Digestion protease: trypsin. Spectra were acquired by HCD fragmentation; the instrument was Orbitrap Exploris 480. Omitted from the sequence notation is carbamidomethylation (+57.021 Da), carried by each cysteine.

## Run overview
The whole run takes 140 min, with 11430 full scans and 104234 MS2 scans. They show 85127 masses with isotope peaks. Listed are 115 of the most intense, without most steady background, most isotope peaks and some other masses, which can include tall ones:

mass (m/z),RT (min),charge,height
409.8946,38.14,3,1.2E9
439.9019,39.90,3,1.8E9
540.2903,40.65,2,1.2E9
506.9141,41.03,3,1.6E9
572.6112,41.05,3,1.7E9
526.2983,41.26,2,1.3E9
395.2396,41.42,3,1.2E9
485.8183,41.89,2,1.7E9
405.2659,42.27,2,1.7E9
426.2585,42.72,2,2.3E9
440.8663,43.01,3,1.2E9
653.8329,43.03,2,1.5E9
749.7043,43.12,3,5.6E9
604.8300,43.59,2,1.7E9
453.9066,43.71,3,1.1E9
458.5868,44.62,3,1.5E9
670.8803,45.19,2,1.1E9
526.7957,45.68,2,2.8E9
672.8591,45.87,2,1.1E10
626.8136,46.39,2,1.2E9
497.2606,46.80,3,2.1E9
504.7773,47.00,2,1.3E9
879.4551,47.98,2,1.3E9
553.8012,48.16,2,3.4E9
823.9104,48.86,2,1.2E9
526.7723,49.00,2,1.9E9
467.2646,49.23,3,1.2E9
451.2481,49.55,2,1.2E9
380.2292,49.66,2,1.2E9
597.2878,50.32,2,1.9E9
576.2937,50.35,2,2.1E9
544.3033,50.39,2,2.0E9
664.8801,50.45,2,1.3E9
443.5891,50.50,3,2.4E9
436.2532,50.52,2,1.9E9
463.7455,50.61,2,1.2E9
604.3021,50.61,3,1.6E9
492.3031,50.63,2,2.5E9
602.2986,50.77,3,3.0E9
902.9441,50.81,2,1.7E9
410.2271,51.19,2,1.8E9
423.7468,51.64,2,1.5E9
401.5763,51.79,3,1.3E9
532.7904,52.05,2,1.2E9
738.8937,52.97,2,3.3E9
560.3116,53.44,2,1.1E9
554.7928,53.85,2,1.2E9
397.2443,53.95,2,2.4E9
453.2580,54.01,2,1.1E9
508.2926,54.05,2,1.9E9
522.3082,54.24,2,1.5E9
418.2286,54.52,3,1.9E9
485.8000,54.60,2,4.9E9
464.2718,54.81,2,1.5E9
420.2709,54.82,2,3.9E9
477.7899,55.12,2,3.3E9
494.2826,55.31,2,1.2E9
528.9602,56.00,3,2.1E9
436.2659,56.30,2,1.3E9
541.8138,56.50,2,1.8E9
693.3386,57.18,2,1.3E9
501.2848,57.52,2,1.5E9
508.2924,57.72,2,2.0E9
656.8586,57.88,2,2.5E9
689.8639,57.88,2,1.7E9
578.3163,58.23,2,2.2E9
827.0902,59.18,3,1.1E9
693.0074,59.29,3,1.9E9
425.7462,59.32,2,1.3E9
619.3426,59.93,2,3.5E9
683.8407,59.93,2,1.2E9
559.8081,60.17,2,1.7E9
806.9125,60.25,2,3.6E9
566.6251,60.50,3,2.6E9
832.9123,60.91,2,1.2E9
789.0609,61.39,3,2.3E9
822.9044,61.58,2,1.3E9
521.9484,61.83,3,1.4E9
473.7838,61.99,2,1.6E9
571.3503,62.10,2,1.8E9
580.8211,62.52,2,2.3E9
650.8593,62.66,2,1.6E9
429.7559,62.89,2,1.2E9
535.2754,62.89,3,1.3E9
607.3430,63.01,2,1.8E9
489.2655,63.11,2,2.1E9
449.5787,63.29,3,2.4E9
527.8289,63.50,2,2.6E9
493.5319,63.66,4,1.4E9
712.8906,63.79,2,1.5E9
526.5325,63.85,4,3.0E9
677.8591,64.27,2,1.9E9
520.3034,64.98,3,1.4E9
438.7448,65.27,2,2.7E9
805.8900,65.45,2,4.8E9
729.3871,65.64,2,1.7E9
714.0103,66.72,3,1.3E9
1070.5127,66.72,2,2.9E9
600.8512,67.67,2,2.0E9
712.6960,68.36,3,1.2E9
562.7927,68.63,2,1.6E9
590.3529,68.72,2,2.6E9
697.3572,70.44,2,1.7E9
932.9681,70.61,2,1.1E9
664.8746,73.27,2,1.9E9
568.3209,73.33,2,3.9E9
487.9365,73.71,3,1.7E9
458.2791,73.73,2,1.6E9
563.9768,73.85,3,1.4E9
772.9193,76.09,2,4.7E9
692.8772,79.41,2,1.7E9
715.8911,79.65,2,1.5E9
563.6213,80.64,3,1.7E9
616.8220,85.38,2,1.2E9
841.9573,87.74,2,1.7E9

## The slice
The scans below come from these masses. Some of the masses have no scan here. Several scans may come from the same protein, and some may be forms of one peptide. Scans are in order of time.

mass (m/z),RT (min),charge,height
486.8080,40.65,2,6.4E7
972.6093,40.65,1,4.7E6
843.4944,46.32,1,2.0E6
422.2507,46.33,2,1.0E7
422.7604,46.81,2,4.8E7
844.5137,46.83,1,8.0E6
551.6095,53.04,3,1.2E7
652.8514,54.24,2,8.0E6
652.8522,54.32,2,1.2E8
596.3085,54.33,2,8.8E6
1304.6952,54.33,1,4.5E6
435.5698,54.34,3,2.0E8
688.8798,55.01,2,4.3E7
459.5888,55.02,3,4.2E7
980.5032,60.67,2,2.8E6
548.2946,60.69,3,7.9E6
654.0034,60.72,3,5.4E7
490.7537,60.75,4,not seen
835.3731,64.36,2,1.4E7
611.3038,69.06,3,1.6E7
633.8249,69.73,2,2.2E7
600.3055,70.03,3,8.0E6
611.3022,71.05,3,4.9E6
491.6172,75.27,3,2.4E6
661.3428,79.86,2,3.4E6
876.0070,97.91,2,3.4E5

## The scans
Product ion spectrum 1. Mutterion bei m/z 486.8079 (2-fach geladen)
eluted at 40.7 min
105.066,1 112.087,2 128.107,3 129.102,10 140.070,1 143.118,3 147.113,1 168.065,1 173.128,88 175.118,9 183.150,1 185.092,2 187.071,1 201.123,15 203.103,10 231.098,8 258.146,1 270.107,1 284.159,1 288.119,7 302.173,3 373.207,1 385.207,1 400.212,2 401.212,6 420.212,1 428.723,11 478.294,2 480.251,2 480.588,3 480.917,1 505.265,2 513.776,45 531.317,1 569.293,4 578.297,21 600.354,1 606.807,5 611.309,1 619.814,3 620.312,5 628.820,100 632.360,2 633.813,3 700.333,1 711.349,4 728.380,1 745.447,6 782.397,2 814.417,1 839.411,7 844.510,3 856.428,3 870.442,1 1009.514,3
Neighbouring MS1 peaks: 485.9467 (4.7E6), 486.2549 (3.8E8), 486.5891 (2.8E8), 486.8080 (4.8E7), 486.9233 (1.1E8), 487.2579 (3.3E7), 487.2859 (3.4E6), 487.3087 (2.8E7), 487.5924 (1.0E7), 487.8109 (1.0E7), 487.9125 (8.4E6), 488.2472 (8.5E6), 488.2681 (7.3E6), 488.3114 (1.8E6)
Suggested sequence: KVLTAALEK
ID confidence: 0.85
Interpreted peaks: 147.113 [y1], 531.317 [y5], 632.360 [y6], 745.447 [y7], 844.510 [y8], 129.102 [y1-H2O], 258.146 [y2-H2O], 478.294 [p-NH3^2]

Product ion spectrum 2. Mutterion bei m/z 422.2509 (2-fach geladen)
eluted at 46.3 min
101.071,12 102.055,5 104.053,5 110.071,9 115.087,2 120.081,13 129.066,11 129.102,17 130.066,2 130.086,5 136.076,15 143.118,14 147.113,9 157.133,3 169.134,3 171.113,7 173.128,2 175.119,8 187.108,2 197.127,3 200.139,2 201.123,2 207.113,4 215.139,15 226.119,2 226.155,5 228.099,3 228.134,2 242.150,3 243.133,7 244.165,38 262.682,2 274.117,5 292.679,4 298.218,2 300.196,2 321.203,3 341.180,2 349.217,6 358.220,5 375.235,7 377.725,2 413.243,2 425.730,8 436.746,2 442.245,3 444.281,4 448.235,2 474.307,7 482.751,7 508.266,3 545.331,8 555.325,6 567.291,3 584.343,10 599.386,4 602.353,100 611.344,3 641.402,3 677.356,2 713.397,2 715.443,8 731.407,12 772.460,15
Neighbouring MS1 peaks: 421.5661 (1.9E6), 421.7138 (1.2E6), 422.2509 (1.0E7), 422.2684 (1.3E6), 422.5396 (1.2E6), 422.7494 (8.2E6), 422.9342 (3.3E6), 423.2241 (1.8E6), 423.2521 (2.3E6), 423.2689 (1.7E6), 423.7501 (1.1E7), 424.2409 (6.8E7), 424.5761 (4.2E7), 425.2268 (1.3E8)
Suggested sequence: AGIGTSLPK
ID confidence: 0.99
Interpreted peaks: 147.113 [y1], 244.165 [y2], 444.281 [y4], 545.331 [y5], 602.353 [y6], 715.443 [y7], 358.220 [y7^2], 772.460 [y8], 129.066 [b2], 242.150 [b3], 129.102 [y1-H2O], 130.086 [y1-NH3], 226.155 [y2-H2O], 584.343 [y6-H2O], 292.679 [y6-H2O^2], 349.217 [y7-H2O^2], 377.725 [y8-H2O^2], 101.071 [a2], 413.243 [p-H2O^2], 143.118 [int(GI-CO)], 171.113 [int(GI)], 173.128 [int(SL-CO)], 201.123 [int(SL)], 228.134 [int(GIG)]

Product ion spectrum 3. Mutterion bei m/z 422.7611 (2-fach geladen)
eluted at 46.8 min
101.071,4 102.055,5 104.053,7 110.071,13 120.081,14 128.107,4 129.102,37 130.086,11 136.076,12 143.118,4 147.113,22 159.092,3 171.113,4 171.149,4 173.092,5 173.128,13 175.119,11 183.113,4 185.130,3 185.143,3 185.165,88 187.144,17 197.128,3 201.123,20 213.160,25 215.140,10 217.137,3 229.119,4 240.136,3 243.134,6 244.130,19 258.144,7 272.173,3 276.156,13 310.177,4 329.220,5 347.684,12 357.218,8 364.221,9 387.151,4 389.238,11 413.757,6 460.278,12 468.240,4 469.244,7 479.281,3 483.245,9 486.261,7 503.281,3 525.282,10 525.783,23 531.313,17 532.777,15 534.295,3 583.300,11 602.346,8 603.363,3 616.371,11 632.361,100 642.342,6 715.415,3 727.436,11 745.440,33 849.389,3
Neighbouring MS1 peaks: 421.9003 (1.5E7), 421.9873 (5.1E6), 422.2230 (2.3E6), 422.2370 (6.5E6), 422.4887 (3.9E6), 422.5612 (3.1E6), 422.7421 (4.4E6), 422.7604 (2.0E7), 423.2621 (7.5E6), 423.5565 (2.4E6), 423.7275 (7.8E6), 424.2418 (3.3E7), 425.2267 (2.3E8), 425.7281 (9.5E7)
Against scan 1, this peptide measures about 128.09 Da lighter. The peaks in common include scan 1's y1, y5, y6 and y7.
Suggested sequence: VLTAALEK
ID confidence: 0.99
Interpreted peaks: 147.113 [y1], 276.156 [y2], 389.238 [y3], 460.278 [y4], 531.313 [y5], 632.361 [y6], 745.440 [y7], 213.160 [b2], 129.102 [y1-H2O], 130.086 [y1-NH3], 258.144 [y2-H2O], 727.436 [y7-H2O], 364.221 [y7-H2O^2], 185.165 [a2], 413.757 [p-H2O^2], 173.092 [int(TA)], 187.144 [int(LT-CO)], 197.128 [int(LT-H2O)], 215.140 [int(LT)], 243.134 [int(LE)], 244.130 [int(TAA)], 102.055 [imm E]

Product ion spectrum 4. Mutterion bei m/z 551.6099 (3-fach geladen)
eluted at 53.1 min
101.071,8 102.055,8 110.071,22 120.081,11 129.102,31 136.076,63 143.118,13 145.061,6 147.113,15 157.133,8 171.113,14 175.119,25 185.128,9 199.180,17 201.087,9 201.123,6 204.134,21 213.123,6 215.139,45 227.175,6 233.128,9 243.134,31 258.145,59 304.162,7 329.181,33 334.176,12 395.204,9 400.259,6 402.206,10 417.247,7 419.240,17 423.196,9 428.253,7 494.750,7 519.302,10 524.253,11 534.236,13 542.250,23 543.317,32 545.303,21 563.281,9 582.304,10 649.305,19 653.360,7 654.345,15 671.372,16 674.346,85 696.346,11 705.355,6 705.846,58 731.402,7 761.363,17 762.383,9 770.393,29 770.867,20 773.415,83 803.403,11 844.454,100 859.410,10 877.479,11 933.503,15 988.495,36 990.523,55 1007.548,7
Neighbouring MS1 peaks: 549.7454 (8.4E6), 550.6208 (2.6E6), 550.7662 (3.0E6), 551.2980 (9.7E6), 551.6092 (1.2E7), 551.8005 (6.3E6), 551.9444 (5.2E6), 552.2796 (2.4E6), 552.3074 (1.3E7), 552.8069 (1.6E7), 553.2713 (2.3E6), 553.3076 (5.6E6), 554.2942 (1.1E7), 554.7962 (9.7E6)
Suggested sequence: unassigned

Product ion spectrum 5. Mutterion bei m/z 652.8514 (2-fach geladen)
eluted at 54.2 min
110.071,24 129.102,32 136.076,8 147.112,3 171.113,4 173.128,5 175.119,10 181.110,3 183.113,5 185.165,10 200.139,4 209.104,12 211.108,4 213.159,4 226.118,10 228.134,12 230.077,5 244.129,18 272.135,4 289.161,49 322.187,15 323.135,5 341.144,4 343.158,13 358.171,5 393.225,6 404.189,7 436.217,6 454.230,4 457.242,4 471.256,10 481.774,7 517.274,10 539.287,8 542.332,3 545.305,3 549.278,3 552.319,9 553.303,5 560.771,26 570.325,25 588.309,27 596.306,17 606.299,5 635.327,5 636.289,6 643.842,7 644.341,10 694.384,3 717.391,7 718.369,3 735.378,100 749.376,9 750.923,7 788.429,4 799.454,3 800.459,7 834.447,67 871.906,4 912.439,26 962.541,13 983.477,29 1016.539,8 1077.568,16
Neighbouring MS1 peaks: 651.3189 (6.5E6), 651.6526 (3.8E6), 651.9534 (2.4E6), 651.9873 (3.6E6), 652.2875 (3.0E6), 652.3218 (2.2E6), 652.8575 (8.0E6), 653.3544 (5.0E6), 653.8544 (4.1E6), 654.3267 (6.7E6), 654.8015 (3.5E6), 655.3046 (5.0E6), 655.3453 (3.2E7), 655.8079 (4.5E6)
Suggested sequence: LNDKVFALDNR
ID confidence: 0.99
Interpreted peaks: 175.119 [y1], 289.161 [y2], 404.189 [y3], 517.274 [y4], 588.309 [y5], 735.378 [y6], 834.447 [y7], 962.541 [y8], 481.774 [y8^2], 1077.568 [y9], 539.287 [y9^2], 596.306 [y10^2], 228.134 [b2], 343.158 [b3], 471.256 [b4], 570.325 [b5], 717.391 [b6], 788.429 [b7], 1016.539 [b9], 272.135 [y2-NH3], 211.108 [b2-NH3], 454.230 [b4-NH3], 552.319 [b5-H2O], 553.303 [b5-NH3], 200.139 [a2], 542.332 [a5], 643.842 [p-H2O^2], 644.341 [p-NH3^2], 230.077 [int(ND)], 244.129 [int(DK)], 358.171 [int(NDK)], 457.242 [int(NDKV)]

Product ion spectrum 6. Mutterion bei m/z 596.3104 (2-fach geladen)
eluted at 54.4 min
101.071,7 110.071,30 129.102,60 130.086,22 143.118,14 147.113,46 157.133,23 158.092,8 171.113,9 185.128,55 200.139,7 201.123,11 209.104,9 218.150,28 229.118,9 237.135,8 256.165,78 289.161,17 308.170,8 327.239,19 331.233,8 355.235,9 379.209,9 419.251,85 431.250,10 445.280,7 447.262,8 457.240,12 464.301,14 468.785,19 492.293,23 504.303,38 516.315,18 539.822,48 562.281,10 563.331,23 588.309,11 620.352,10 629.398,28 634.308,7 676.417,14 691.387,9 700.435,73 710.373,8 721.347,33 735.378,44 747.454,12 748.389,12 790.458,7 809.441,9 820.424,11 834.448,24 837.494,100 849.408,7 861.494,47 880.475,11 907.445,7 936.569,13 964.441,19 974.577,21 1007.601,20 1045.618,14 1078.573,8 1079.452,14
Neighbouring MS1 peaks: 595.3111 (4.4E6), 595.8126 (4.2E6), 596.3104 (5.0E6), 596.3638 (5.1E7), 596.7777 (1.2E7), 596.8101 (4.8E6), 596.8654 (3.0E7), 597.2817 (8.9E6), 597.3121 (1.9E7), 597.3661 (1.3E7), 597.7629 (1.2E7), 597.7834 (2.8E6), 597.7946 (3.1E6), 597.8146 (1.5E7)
Compared with scan 5, the neutral mass is about 113.08 Da lighter. Recurring here: scan 5's y2, y5, y6 and y7. Moved by the same mass: that scan's b5 to 457.240 (b4 here).
Suggested sequence: NDKVFALDNR
ID confidence: 0.70
Interpreted peaks: 289.161 [y2], 588.309 [y5], 735.378 [y6], 834.448 [y7], 457.240 [b4], 158.092 [y1-NH3]

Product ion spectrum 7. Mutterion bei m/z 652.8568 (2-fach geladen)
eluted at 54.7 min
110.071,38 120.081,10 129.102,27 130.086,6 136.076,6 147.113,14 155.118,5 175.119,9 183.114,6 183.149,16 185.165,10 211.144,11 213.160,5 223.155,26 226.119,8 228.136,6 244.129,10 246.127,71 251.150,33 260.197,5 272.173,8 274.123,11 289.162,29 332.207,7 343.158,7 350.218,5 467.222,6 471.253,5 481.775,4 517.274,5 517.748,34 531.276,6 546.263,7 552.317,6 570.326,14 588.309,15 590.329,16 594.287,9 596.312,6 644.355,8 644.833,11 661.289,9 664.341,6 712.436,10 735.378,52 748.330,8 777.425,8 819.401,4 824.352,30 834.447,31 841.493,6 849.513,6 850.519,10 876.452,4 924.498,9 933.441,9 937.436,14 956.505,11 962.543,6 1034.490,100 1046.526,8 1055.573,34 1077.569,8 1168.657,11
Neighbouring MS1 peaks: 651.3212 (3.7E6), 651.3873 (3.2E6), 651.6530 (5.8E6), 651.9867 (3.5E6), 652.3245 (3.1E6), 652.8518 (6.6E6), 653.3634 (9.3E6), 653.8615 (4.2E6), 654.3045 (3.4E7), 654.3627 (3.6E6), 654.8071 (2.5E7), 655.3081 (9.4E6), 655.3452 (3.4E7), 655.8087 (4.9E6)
The same precursor as scan 5 and at about the same time. The peaks in common include scan 5's y4, y5, y6, y7, y8, y8^2, y9 and y10^2.
Suggested sequence: LNDKVFALDNR
ID confidence: 0.90
Interpreted peaks: 175.119 [y1], 289.162 [y2], 517.274 [y4], 588.309 [y5], 735.378 [y6], 834.447 [y7], 962.543 [y8], 481.775 [y8^2], 1077.569 [y9], 596.312 [y10^2], 228.136 [b2], 343.158 [b3], 471.253 [b4], 570.326 [b5], 552.317 [b5-H2O], 120.081 [imm F]

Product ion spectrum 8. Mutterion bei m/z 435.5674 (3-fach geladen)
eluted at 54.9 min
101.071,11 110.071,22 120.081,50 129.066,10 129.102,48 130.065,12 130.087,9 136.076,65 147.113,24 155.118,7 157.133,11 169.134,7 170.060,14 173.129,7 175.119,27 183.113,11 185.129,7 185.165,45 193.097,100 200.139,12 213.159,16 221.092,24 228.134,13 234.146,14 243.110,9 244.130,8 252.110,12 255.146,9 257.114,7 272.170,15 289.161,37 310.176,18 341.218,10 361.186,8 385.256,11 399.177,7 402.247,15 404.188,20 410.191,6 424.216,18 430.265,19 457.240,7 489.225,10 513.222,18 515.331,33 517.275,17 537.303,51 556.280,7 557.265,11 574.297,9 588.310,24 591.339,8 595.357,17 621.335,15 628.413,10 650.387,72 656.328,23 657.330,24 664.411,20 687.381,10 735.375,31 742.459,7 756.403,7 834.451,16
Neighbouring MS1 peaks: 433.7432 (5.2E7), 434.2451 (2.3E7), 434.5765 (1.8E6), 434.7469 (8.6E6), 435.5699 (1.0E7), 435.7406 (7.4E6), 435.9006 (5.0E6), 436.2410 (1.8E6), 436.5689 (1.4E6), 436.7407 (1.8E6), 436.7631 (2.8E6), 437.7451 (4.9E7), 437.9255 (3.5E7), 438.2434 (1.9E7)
The same neutral mass as scan 5, at another charge. Shared peaks include scan 5's b2, y1, y2, y3, y4, y5, y6 and y7.
Suggested sequence: LNDKVFALDNR
ID confidence: 0.90
Interpreted peaks: 175.119 [y1], 289.161 [y2], 404.188 [y3], 517.275 [y4], 588.310 [y5], 735.375 [y6], 834.451 [y7], 228.134 [b2], 200.139 [a2], 120.081 [imm F]

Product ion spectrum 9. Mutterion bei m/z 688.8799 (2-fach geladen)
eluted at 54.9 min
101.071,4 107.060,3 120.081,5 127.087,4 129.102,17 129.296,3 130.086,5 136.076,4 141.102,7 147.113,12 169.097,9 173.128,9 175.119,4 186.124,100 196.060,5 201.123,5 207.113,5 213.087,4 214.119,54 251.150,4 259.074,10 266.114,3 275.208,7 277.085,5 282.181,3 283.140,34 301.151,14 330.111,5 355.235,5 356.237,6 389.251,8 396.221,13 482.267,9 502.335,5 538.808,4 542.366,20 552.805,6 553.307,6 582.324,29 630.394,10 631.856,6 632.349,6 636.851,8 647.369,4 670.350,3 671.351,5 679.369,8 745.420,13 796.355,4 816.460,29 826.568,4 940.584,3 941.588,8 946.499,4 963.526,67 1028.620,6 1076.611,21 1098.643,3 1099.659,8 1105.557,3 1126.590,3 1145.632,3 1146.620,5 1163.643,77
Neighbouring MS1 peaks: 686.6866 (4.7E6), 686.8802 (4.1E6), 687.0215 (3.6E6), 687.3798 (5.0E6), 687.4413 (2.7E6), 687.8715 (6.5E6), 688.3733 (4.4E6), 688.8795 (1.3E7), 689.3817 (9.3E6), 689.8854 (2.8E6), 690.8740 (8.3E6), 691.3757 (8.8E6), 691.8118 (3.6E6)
Suggested sequence: NVSIFADQLNKK
ID confidence: 0.99
Interpreted peaks: 147.113 [y1], 275.208 [y2], 389.251 [y3], 502.335 [y4], 630.394 [y5], 745.420 [y6], 816.460 [y7], 963.526 [y8], 482.267 [y8^2], 1076.611 [y9], 538.808 [y9^2], 1163.643 [y10], 582.324 [y10^2], 631.856 [y11^2], 214.119 [b2], 301.151 [b3], 129.102 [y1-H2O], 130.086 [y1-NH3], 946.499 [y8-NH3], 1145.632 [y10-H2O], 1146.620 [y10-NH3], 283.140 [b3-H2O], 396.221 [b4-H2O], 186.124 [a2], 173.128 [int(SI-CO)], 201.123 [int(SI)], 101.071 [imm Q], 120.081 [imm F]

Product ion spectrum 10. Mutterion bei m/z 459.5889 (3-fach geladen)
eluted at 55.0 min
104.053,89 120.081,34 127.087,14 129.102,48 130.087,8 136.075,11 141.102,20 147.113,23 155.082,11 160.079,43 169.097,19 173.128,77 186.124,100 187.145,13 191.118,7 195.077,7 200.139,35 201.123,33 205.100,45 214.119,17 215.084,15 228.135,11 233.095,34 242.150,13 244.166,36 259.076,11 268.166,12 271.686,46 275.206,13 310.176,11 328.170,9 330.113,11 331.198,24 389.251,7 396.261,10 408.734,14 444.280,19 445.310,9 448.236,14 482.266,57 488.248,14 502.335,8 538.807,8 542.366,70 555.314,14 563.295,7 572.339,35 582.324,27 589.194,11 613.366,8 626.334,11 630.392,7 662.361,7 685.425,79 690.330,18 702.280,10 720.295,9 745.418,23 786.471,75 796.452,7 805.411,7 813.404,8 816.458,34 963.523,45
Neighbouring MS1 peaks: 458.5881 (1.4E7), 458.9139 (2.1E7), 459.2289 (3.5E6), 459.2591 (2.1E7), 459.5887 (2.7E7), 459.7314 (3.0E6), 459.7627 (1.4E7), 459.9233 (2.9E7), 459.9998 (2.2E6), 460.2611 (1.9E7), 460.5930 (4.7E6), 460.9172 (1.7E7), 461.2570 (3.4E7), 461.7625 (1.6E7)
The same neutral mass as scan 9, at another charge and at about the same time. Recurring here: that scan's y4, y5, y6, y7, y8, y8^2, y9^2 and y10^2.
Suggested sequence: NVSIFADQLNKK
ID confidence: 0.99
Interpreted peaks: 147.113 [y1], 275.206 [y2], 389.251 [y3], 502.335 [y4], 630.392 [y5], 745.418 [y6], 816.458 [y7], 408.734 [y7^2], 963.523 [y8], 482.266 [y8^2], 538.807 [y9^2], 582.324 [y10^2], 214.119 [b2], 129.102 [y1-H2O], 130.087 [y1-NH3], 613.366 [y5-NH3], 186.124 [a2], 120.081 [imm F]
Likely co-fragmented peptide: MTIQLSPK (2+), giving 233.095 [b2], 244.166 [y2], 331.198 [y3], 444.280 [y4], 572.339 [y5], 685.425 [y6], 786.471 [y7]

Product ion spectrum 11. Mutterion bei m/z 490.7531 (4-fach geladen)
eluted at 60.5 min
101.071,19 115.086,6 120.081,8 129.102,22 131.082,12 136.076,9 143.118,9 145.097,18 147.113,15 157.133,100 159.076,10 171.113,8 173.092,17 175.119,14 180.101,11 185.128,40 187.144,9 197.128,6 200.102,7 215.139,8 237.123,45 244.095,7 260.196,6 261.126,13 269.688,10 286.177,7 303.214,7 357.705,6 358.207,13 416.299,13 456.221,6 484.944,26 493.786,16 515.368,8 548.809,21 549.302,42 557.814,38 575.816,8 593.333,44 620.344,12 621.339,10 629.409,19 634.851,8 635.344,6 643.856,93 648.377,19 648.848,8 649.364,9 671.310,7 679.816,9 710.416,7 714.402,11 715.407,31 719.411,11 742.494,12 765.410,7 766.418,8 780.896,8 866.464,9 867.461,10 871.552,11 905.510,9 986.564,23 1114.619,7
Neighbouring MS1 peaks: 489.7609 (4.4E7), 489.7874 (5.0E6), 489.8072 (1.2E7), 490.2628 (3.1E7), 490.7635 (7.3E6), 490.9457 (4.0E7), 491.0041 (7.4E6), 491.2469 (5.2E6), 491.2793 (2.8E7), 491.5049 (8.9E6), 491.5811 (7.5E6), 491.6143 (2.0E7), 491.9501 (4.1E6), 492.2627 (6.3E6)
Suggested sequence: SAVAAAMNHFGVTEADLKK
ID confidence: 0.55
Interpreted peaks: 147.113 [y1], 780.896 [y14^2], 159.076 [b2], 129.102 [y1-H2O], 131.082 [a2], 120.081 [imm F]

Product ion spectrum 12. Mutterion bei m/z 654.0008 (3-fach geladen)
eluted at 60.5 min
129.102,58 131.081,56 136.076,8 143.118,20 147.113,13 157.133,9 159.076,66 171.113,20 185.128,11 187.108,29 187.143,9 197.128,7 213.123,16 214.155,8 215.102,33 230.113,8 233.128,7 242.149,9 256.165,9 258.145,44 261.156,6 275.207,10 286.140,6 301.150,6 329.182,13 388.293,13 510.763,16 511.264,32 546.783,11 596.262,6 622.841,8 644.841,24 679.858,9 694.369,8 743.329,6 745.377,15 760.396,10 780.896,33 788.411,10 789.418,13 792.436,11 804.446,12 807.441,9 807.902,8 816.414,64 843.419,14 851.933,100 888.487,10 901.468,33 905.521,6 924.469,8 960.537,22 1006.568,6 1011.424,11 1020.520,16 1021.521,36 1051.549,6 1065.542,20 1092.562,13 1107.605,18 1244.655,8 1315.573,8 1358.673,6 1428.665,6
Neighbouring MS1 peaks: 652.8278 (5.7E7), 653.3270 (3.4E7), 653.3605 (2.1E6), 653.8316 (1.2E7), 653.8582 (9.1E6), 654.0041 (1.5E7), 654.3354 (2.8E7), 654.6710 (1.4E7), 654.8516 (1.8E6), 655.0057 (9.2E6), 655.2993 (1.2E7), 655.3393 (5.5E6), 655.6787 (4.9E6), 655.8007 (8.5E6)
Suggested sequence: SAVAAAMNHFGVTEADLKK
ID confidence: 0.99
Interpreted peaks: 147.113 [y1], 275.207 [y2], 388.293 [y3], 804.446 [y7], 960.537 [y9], 1107.605 [y10], 1244.655 [y11], 622.841 [y11^2], 679.858 [y12^2], 745.377 [y13^2], 780.896 [y14^2], 816.414 [y15^2], 851.933 [y16^2], 901.468 [y17^2], 159.076 [b2], 258.145 [b3], 329.182 [b4], 129.102 [y1-H2O], 807.902 [y15-NH3^2], 843.419 [y16-NH3^2], 131.081 [a2], 143.118 [int(AV-CO)], 171.113 [int(AV)], 242.149 [int(AVA)]

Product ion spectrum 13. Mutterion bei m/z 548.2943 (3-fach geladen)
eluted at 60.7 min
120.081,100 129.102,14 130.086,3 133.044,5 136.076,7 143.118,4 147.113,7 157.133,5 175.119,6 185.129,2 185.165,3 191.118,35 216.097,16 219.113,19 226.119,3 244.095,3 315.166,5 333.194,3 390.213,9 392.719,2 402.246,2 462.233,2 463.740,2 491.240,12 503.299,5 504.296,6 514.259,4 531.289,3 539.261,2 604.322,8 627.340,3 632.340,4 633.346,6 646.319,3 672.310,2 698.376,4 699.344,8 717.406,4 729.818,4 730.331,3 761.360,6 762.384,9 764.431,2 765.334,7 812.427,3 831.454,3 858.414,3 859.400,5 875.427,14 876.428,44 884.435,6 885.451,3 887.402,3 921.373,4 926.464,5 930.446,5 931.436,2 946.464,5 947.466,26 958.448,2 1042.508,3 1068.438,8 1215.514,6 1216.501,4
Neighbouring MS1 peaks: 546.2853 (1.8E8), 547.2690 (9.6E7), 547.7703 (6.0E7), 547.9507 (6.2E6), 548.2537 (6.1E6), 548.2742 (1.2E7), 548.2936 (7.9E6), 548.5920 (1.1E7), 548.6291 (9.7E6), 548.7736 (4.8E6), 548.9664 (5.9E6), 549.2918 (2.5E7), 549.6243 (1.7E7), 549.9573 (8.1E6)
Suggested sequence: TERPTNLNLLCGVR
ID confidence: 0.90
Interpreted peaks: 175.119 [y1], 491.240 [y4], 604.322 [y5], 717.406 [y6], 831.454 [y7], 699.344 [b6], 812.427 [b7], 926.464 [b8], 463.740 [b8^2], 698.376 [y12-NH3^2], 133.044 [imm C(cam)]
Likely co-fragmented peptide: FANEELGWK (2+), giving 147.113 [y1], 219.113 [b2], 333.194 [y2], 390.213 [y3], 503.299 [y4], 632.340 [y5], 875.427 [y7], 946.464 [y8]

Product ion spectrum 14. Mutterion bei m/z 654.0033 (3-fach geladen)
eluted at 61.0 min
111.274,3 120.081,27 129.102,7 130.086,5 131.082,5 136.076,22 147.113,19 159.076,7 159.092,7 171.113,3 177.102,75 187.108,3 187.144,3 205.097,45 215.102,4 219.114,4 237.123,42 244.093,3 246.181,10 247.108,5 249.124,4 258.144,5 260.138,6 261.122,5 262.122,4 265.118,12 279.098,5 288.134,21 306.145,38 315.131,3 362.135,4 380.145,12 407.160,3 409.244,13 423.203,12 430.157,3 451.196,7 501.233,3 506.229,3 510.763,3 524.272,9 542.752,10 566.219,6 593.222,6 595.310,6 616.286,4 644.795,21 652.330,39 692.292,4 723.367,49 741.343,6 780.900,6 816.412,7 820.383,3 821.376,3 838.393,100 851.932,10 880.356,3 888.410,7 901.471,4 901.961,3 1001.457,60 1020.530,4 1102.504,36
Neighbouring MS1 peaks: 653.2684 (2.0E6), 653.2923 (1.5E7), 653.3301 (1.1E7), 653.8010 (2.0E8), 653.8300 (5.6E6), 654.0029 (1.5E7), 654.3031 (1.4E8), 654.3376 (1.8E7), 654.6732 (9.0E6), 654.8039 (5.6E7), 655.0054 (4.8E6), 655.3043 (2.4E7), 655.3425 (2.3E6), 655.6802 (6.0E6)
The same precursor as scan 12 and at about the same time. Recurring here: scan 12's b2, b3, y1, y14^2, y15^2, y16^2 and y17^2.
Suggested sequence: SAVAAAMNHFGVTEADLKK
ID confidence: 0.90
Interpreted peaks: 147.113 [y1], 780.900 [y14^2], 816.412 [y15^2], 851.932 [y16^2], 901.471 [y17^2], 159.076 [b2], 258.144 [b3], 129.102 [y1-H2O], 130.086 [y1-NH3], 131.082 [a2], 120.081 [imm F]
Likely co-fragmented peptide: GFTYDAGADYVK (2+), giving 205.097 [b2], 246.181 [y2], 306.145 [b3], 409.244 [y3], 524.272 [y4], 595.310 [y5], 652.330 [y6], 723.367 [y7], 838.393 [y8], 1001.457 [y9], 1102.504 [y10]

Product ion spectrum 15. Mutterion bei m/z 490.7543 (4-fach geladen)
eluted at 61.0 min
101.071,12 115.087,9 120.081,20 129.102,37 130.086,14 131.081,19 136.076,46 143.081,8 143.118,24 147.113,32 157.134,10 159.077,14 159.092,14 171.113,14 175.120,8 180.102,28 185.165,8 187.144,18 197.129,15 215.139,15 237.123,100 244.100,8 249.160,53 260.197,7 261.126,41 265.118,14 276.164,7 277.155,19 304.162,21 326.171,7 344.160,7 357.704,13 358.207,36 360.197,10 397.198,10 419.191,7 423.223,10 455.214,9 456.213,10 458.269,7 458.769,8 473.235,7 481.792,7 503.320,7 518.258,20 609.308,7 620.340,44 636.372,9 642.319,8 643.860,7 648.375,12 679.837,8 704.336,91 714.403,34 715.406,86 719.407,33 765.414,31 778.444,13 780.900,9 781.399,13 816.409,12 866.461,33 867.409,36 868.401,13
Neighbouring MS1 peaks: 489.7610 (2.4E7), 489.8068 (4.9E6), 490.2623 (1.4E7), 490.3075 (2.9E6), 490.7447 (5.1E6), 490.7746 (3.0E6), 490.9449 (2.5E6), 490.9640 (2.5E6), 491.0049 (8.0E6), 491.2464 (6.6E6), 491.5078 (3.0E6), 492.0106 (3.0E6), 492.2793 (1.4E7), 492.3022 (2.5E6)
The same neutral mass as scan 14, at another charge and at about the same time. The peaks in common include scan 14's b2, y1, y14^2 and y15^2.
Suggested sequence: SAVAAAMNHFGVTEADLKK
ID confidence: 0.90
Interpreted peaks: 147.113 [y1], 503.320 [y4], 780.900 [y14^2], 816.409 [y15^2], 159.077 [b2], 129.102 [y1-H2O], 130.086 [y1-NH3], 131.081 [a2], 120.081 [imm F], 781.399 [y14^2 iso1]

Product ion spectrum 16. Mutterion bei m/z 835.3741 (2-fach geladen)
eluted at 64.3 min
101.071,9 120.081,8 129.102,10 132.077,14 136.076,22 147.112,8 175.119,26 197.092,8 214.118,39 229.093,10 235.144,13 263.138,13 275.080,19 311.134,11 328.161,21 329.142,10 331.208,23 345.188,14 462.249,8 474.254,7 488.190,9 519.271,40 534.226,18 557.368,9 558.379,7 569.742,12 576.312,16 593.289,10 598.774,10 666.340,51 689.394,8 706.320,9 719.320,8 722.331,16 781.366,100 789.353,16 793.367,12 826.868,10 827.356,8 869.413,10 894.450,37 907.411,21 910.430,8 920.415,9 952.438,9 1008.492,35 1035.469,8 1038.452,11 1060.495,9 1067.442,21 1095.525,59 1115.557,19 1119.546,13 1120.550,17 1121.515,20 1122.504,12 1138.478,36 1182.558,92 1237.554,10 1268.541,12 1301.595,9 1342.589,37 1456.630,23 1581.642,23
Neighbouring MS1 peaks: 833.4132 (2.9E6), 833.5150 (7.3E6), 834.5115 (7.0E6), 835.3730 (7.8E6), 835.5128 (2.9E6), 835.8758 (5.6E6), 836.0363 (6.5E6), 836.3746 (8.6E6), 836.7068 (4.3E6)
Suggested sequence: VNNCSSNIDFGMGVR
ID confidence: 0.99
Interpreted peaks: 175.119 [y1], 331.208 [y3], 462.249 [y4], 519.271 [y5], 666.340 [y6], 781.366 [y7], 894.450 [y8], 1008.492 [y9], 1095.525 [y10], 1182.558 [y11], 1342.589 [y12], 1456.630 [y13], 214.118 [b2], 328.161 [b3], 488.190 [b4], 197.092 [b2-NH3], 311.134 [b3-NH3], 826.868 [p-NH3^2], 229.093 [int(NN)], 275.080 [int(NC)], 120.081 [imm F]
Likely co-fragmented peptide: RPDGTFDYDAVETMNAESTNGSK (3+), giving 147.112 [y1], 593.289 [y6], 722.331 [y7], 789.353 [b7], 793.367 [y8], 907.411 [y9], 1038.452 [y10], 1067.442 [b9], 1138.478 [b10], 1237.554 [b11], 1268.541 [y12]

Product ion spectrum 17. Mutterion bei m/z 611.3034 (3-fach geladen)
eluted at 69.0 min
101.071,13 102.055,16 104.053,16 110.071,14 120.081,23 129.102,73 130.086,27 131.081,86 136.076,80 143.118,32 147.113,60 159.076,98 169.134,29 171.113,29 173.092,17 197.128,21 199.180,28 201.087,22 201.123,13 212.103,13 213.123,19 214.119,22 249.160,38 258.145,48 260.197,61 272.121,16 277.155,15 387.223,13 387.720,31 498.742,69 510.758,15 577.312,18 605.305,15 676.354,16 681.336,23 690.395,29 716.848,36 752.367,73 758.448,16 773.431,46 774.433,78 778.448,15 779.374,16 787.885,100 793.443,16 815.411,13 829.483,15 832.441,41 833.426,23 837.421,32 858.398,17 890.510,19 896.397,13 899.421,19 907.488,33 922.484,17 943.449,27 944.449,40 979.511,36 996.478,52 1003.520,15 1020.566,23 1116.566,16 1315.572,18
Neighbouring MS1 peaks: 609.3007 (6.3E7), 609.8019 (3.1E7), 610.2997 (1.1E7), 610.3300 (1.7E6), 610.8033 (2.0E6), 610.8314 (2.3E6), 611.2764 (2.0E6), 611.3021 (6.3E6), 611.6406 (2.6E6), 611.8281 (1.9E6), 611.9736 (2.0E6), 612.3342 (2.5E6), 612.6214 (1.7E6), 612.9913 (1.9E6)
Against scan 12, this peptide measures about 128.09 Da lighter. Recurring here: scan 12's b2, b3 and y1. Moved by the same mass: scan 12's y3 to 260.197 (y2 here), y7 to 676.354 (y6 here), y9 to 832.441 (y8 here), y10 to 979.511 (y9 here), y11 to 1116.566 (y10 here).
Suggested sequence: SAVAAAMNHFGVTEADLK
ID confidence: 0.99
Interpreted peaks: 147.113 [y1], 260.197 [y2], 676.354 [y6], 832.441 [y8], 979.511 [y9], 1116.566 [y10], 716.848 [y13^2], 752.367 [y14^2], 787.885 [y15^2], 837.421 [y16^2], 159.076 [b2], 258.145 [b3], 129.102 [y1-H2O], 130.086 [y1-NH3], 815.411 [y8-NH3], 779.374 [y15-NH3^2], 131.081 [a2], 605.305 [p-H2O^3], 143.118 [int(AV-CO)], 171.113 [int(AV)], 173.092 [int(EA-CO)], 201.087 [int(EA)], 201.123 [int(VT)], 214.119 [int(AAA)], 102.055 [imm E], 104.053 [imm M], 110.071 [imm H], 120.081 [imm F]

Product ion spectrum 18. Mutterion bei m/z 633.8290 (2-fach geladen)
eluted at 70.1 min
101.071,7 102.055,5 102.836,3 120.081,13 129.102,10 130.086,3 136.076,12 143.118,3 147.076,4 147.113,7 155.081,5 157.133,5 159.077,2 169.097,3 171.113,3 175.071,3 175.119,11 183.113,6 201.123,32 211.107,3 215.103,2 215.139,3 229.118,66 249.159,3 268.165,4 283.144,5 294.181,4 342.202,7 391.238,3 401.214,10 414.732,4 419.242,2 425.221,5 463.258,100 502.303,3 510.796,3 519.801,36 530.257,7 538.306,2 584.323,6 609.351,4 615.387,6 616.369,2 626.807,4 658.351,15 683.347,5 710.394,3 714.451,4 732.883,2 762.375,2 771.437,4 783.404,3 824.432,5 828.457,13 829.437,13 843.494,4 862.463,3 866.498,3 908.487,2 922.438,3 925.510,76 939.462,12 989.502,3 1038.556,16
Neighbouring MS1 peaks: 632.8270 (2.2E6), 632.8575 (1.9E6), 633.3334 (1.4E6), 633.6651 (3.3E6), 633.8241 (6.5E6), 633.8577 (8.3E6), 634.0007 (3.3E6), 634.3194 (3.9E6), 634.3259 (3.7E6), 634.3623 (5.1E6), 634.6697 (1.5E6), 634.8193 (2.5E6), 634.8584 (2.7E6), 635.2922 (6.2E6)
Suggested sequence: EVVDNTAIMFK
ID confidence: 0.90
Interpreted peaks: 147.113 [y1], 294.181 [y2], 425.221 [y3], 538.306 [y4], 710.394 [y6], 824.432 [y7], 939.462 [y8], 229.118 [b2], 129.102 [y1-H2O], 130.086 [y1-NH3], 922.438 [y8-NH3], 211.107 [b2-H2O], 102.055 [a1], 201.123 [a2], 120.081 [imm F]

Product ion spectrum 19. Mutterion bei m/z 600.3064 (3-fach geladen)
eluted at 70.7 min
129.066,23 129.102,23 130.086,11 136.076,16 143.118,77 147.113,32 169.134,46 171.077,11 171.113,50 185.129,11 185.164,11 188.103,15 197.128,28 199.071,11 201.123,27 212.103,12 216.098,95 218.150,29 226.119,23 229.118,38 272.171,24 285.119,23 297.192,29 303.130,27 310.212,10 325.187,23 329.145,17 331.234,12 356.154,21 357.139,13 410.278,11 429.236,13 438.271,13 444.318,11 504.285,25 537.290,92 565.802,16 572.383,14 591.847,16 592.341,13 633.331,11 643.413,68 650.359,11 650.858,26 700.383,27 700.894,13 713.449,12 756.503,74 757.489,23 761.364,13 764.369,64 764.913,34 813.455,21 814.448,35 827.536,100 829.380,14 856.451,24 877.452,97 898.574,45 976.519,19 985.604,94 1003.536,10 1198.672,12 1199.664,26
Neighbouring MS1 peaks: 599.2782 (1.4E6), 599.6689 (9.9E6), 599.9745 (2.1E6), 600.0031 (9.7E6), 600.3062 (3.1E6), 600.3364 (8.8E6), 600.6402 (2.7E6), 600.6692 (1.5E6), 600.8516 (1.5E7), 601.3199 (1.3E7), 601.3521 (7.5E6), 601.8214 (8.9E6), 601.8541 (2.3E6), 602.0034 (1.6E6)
Suggested sequence: unknown
A peptide near this m/z would explain some peaks: TNSAALAQILAK (2+), giving 147.113 [y1], 216.098 [b2], 218.150 [y2], 303.130 [b3], 331.234 [y3], 444.318 [y4], 643.413 [y6], 756.503 [y7], 827.536 [y8], 898.574 [y9], 985.604 [y10]

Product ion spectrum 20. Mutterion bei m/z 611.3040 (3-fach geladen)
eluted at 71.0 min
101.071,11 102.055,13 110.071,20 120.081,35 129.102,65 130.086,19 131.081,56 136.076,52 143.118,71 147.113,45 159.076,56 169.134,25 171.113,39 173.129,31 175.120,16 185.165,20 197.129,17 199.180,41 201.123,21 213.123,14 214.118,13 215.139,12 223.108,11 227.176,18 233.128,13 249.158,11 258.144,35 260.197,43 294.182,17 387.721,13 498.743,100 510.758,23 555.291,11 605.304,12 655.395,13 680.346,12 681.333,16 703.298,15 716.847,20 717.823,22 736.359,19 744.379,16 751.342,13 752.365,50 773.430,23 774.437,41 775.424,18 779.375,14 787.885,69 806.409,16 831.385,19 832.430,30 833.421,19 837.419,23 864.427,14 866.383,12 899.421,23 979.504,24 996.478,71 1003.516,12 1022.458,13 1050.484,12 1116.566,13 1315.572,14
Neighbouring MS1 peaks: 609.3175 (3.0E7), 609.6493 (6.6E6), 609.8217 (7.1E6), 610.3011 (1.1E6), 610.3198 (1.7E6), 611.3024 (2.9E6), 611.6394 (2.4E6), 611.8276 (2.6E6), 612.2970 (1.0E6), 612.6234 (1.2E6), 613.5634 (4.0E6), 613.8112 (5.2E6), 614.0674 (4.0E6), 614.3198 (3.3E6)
The same precursor as scan 17, but 2 min later. The peaks in common include that scan's y1, y2, y9, y10, y13^2, y14^2, y15^2 and y16^2.
Suggested sequence: SAVAAAMNHFGVTEADLK
ID confidence: 0.99
Interpreted peaks: 147.113 [y1], 260.197 [y2], 775.424 [y7], 979.504 [y9], 1116.566 [y10], 681.333 [y12^2], 716.847 [y13^2], 752.365 [y14^2], 787.885 [y15^2], 837.419 [y16^2], 159.076 [b2], 258.144 [b3], 129.102 [y1-H2O], 130.086 [y1-NH3], 779.375 [y15-NH3^2], 864.427 [y17-NH3^2], 131.081 [a2], 605.304 [p-H2O^3], 214.118 [int(AAA)], 102.055 [imm E], 110.071 [imm H], 120.081 [imm F]

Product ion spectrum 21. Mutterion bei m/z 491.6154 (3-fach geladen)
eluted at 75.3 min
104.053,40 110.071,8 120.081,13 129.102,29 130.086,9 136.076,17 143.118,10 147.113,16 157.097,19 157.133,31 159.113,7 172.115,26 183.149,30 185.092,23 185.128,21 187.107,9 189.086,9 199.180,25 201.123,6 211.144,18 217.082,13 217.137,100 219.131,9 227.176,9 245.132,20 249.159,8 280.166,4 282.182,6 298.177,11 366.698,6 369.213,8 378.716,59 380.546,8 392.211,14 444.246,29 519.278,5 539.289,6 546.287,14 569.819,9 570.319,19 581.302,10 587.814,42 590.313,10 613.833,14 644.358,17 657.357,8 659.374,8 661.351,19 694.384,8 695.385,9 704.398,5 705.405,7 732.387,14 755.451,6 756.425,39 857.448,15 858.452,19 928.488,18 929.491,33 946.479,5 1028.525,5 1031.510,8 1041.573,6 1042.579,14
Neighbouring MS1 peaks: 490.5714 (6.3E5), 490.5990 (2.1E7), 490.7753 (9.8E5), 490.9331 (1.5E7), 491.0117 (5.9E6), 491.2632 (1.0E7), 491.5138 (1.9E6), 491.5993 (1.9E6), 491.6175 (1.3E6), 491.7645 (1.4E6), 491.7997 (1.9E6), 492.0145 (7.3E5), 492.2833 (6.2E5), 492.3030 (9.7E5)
Suggested sequence: unknown
A peptide near this m/z would explain some peaks: MISPLAYIHPEAK (3+), giving 147.113 [y1], 245.132 [b2], 444.246 [y4], 581.302 [y5], 694.384 [y6], 857.448 [y7], 928.488 [y8], 1041.573 [y9]

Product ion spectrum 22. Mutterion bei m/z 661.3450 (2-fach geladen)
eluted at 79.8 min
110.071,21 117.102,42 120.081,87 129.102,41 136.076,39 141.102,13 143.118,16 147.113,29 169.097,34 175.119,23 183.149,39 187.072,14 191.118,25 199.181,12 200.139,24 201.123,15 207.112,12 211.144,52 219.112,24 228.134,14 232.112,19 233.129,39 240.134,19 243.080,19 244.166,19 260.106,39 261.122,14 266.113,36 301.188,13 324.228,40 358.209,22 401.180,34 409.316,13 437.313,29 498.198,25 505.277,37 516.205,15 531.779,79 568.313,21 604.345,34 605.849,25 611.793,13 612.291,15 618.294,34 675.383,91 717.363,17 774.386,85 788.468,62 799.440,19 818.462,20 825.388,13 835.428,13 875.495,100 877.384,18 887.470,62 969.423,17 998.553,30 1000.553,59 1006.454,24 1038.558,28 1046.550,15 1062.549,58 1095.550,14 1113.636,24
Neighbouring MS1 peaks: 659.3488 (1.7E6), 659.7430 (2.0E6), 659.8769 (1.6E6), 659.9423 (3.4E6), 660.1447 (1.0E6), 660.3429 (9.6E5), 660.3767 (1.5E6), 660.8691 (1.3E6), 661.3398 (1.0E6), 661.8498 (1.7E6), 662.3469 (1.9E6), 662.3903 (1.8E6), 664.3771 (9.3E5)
Suggested sequence: EGPYSLAVFGGPK
ID confidence: 0.99
Interpreted peaks: 147.113 [y1], 244.166 [y2], 301.188 [y3], 358.209 [y4], 505.277 [y5], 604.345 [y6], 675.383 [y7], 788.468 [y8], 875.495 [y9], 1038.558 [y10], 568.313 [y11^2], 187.072 [b2], 129.102 [y1-H2O], 266.113 [b3-H2O], 516.205 [b5-H2O], 120.081 [imm F], 136.076 [imm Y]

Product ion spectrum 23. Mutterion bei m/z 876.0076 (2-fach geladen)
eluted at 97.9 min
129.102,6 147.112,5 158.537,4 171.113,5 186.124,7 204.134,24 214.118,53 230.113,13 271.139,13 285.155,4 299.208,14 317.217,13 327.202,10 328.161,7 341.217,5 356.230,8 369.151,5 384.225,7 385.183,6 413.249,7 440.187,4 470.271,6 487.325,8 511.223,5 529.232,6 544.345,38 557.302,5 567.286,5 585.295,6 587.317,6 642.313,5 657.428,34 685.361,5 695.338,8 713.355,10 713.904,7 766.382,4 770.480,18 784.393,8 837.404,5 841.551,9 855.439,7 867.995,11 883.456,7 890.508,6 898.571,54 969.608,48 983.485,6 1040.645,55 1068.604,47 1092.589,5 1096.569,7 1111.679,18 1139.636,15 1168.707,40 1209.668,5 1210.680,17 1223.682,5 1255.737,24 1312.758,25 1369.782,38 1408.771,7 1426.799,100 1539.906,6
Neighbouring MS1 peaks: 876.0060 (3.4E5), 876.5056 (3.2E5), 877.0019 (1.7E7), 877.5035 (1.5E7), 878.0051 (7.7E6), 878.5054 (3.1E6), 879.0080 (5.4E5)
Suggested sequence: AVLGSLAAPSLALPDTVR
ID confidence: 0.70
Interpreted peaks: 587.317 [y5], 1068.604 [y10], 1139.636 [y11], 1210.680 [y12], 171.113 [b2], 341.217 [b4]

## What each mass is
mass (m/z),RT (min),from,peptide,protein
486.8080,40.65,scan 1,KVLTAALEK,TldD/PmbA family protein (A0A3E4KWP1)
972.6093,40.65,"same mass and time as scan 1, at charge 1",KVLTAALEK,TldD/PmbA family protein (A0A3E4KWP1)
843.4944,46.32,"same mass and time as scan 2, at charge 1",AGIGTSLPK,Porin family protein (A0A415A1S8)
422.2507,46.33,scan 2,AGIGTSLPK,Porin family protein (A0A415A1S8)
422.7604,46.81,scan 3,VLTAALEK,TldD/PmbA family protein (A0A3E4KWP1)
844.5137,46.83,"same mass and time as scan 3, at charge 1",VLTAALEK,TldD/PmbA family protein (A0A3E4KWP1)
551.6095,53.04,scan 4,no label,-
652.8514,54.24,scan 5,LNDKVFALDNR,TldD/PmbA family protein (A0A3E4KWP1)
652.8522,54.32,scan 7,LNDKVFALDNR,TldD/PmbA family protein (A0A3E4KWP1)
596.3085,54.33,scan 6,NDKVFALDNR (uncertain),"TldD/PmbA family protein (A0A3E4KWP1), if the peptide is right"
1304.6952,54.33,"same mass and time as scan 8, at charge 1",LNDKVFALDNR,TldD/PmbA family protein (A0A3E4KWP1)
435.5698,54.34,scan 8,LNDKVFALDNR,TldD/PmbA family protein (A0A3E4KWP1)
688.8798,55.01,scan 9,NVSIFADQLNKK,TldD/PmbA family protein (A0A3E4KWP1)
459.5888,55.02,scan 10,NVSIFADQLNKK,TldD/PmbA family protein (A0A3E4KWP1)
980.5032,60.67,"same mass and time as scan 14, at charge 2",SAVAAAMNHFGVTEADLKK,TldD/PmbA family protein (A0A3E4KWP1)
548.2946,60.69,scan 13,TERPTNLNLLCGVR,Porin family protein (A0A415A1S8)
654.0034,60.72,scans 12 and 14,SAVAAAMNHFGVTEADLKK,TldD/PmbA family protein (A0A3E4KWP1)
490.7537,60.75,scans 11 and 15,SAVAAAMNHFGVTEADLKK,TldD/PmbA family protein (A0A3E4KWP1)
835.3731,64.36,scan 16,VNNCSSNIDFGMGVR,TldD/PmbA family protein (A0A3E4KWP1)
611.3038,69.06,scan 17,SAVAAAMNHFGVTEADLK,TldD/PmbA family protein (A0A3E4KWP1)
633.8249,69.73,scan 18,EVVDNTAIMFK,TldD/PmbA family protein (A0A3E4KWP1)
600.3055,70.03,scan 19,no label,-
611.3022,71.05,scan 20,SAVAAAMNHFGVTEADLK,TldD/PmbA family protein (A0A3E4KWP1)
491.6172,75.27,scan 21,no label,-
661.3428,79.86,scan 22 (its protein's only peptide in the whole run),EGPYSLAVFGGPK,Outer membrane protein beta-barrel domain-containing protein (A0A6N2U3H0) (rests on one peptide)
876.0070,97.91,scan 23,AVLGSLAAPSLALPDTVR (uncertain),"TldD/PmbA family protein (A0A3E4KWP1), if the peptide is right"

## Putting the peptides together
- Scans 1, 3, 5, 7, 8, 9, 10, 12, 14, 15, 16, 17, 18 and 20: 8 peptides of TldD/PmbA family protein (DWX27_19770, A0A3E4KWP1, Bacteroides intestinalis). These scans cover residues 40-66, 90-104, 177-187, 260-270 and 308-319 of its 512 residues. Scans 6, 11 and 23 may belong here too.
- Scans 2 and 13: 2 peptides of Porin family protein (EAJ06_16345, A0A415A1S8, Bacteroides intestinalis). These scans cover residues 231-239 and 364-377 of its 380 residues.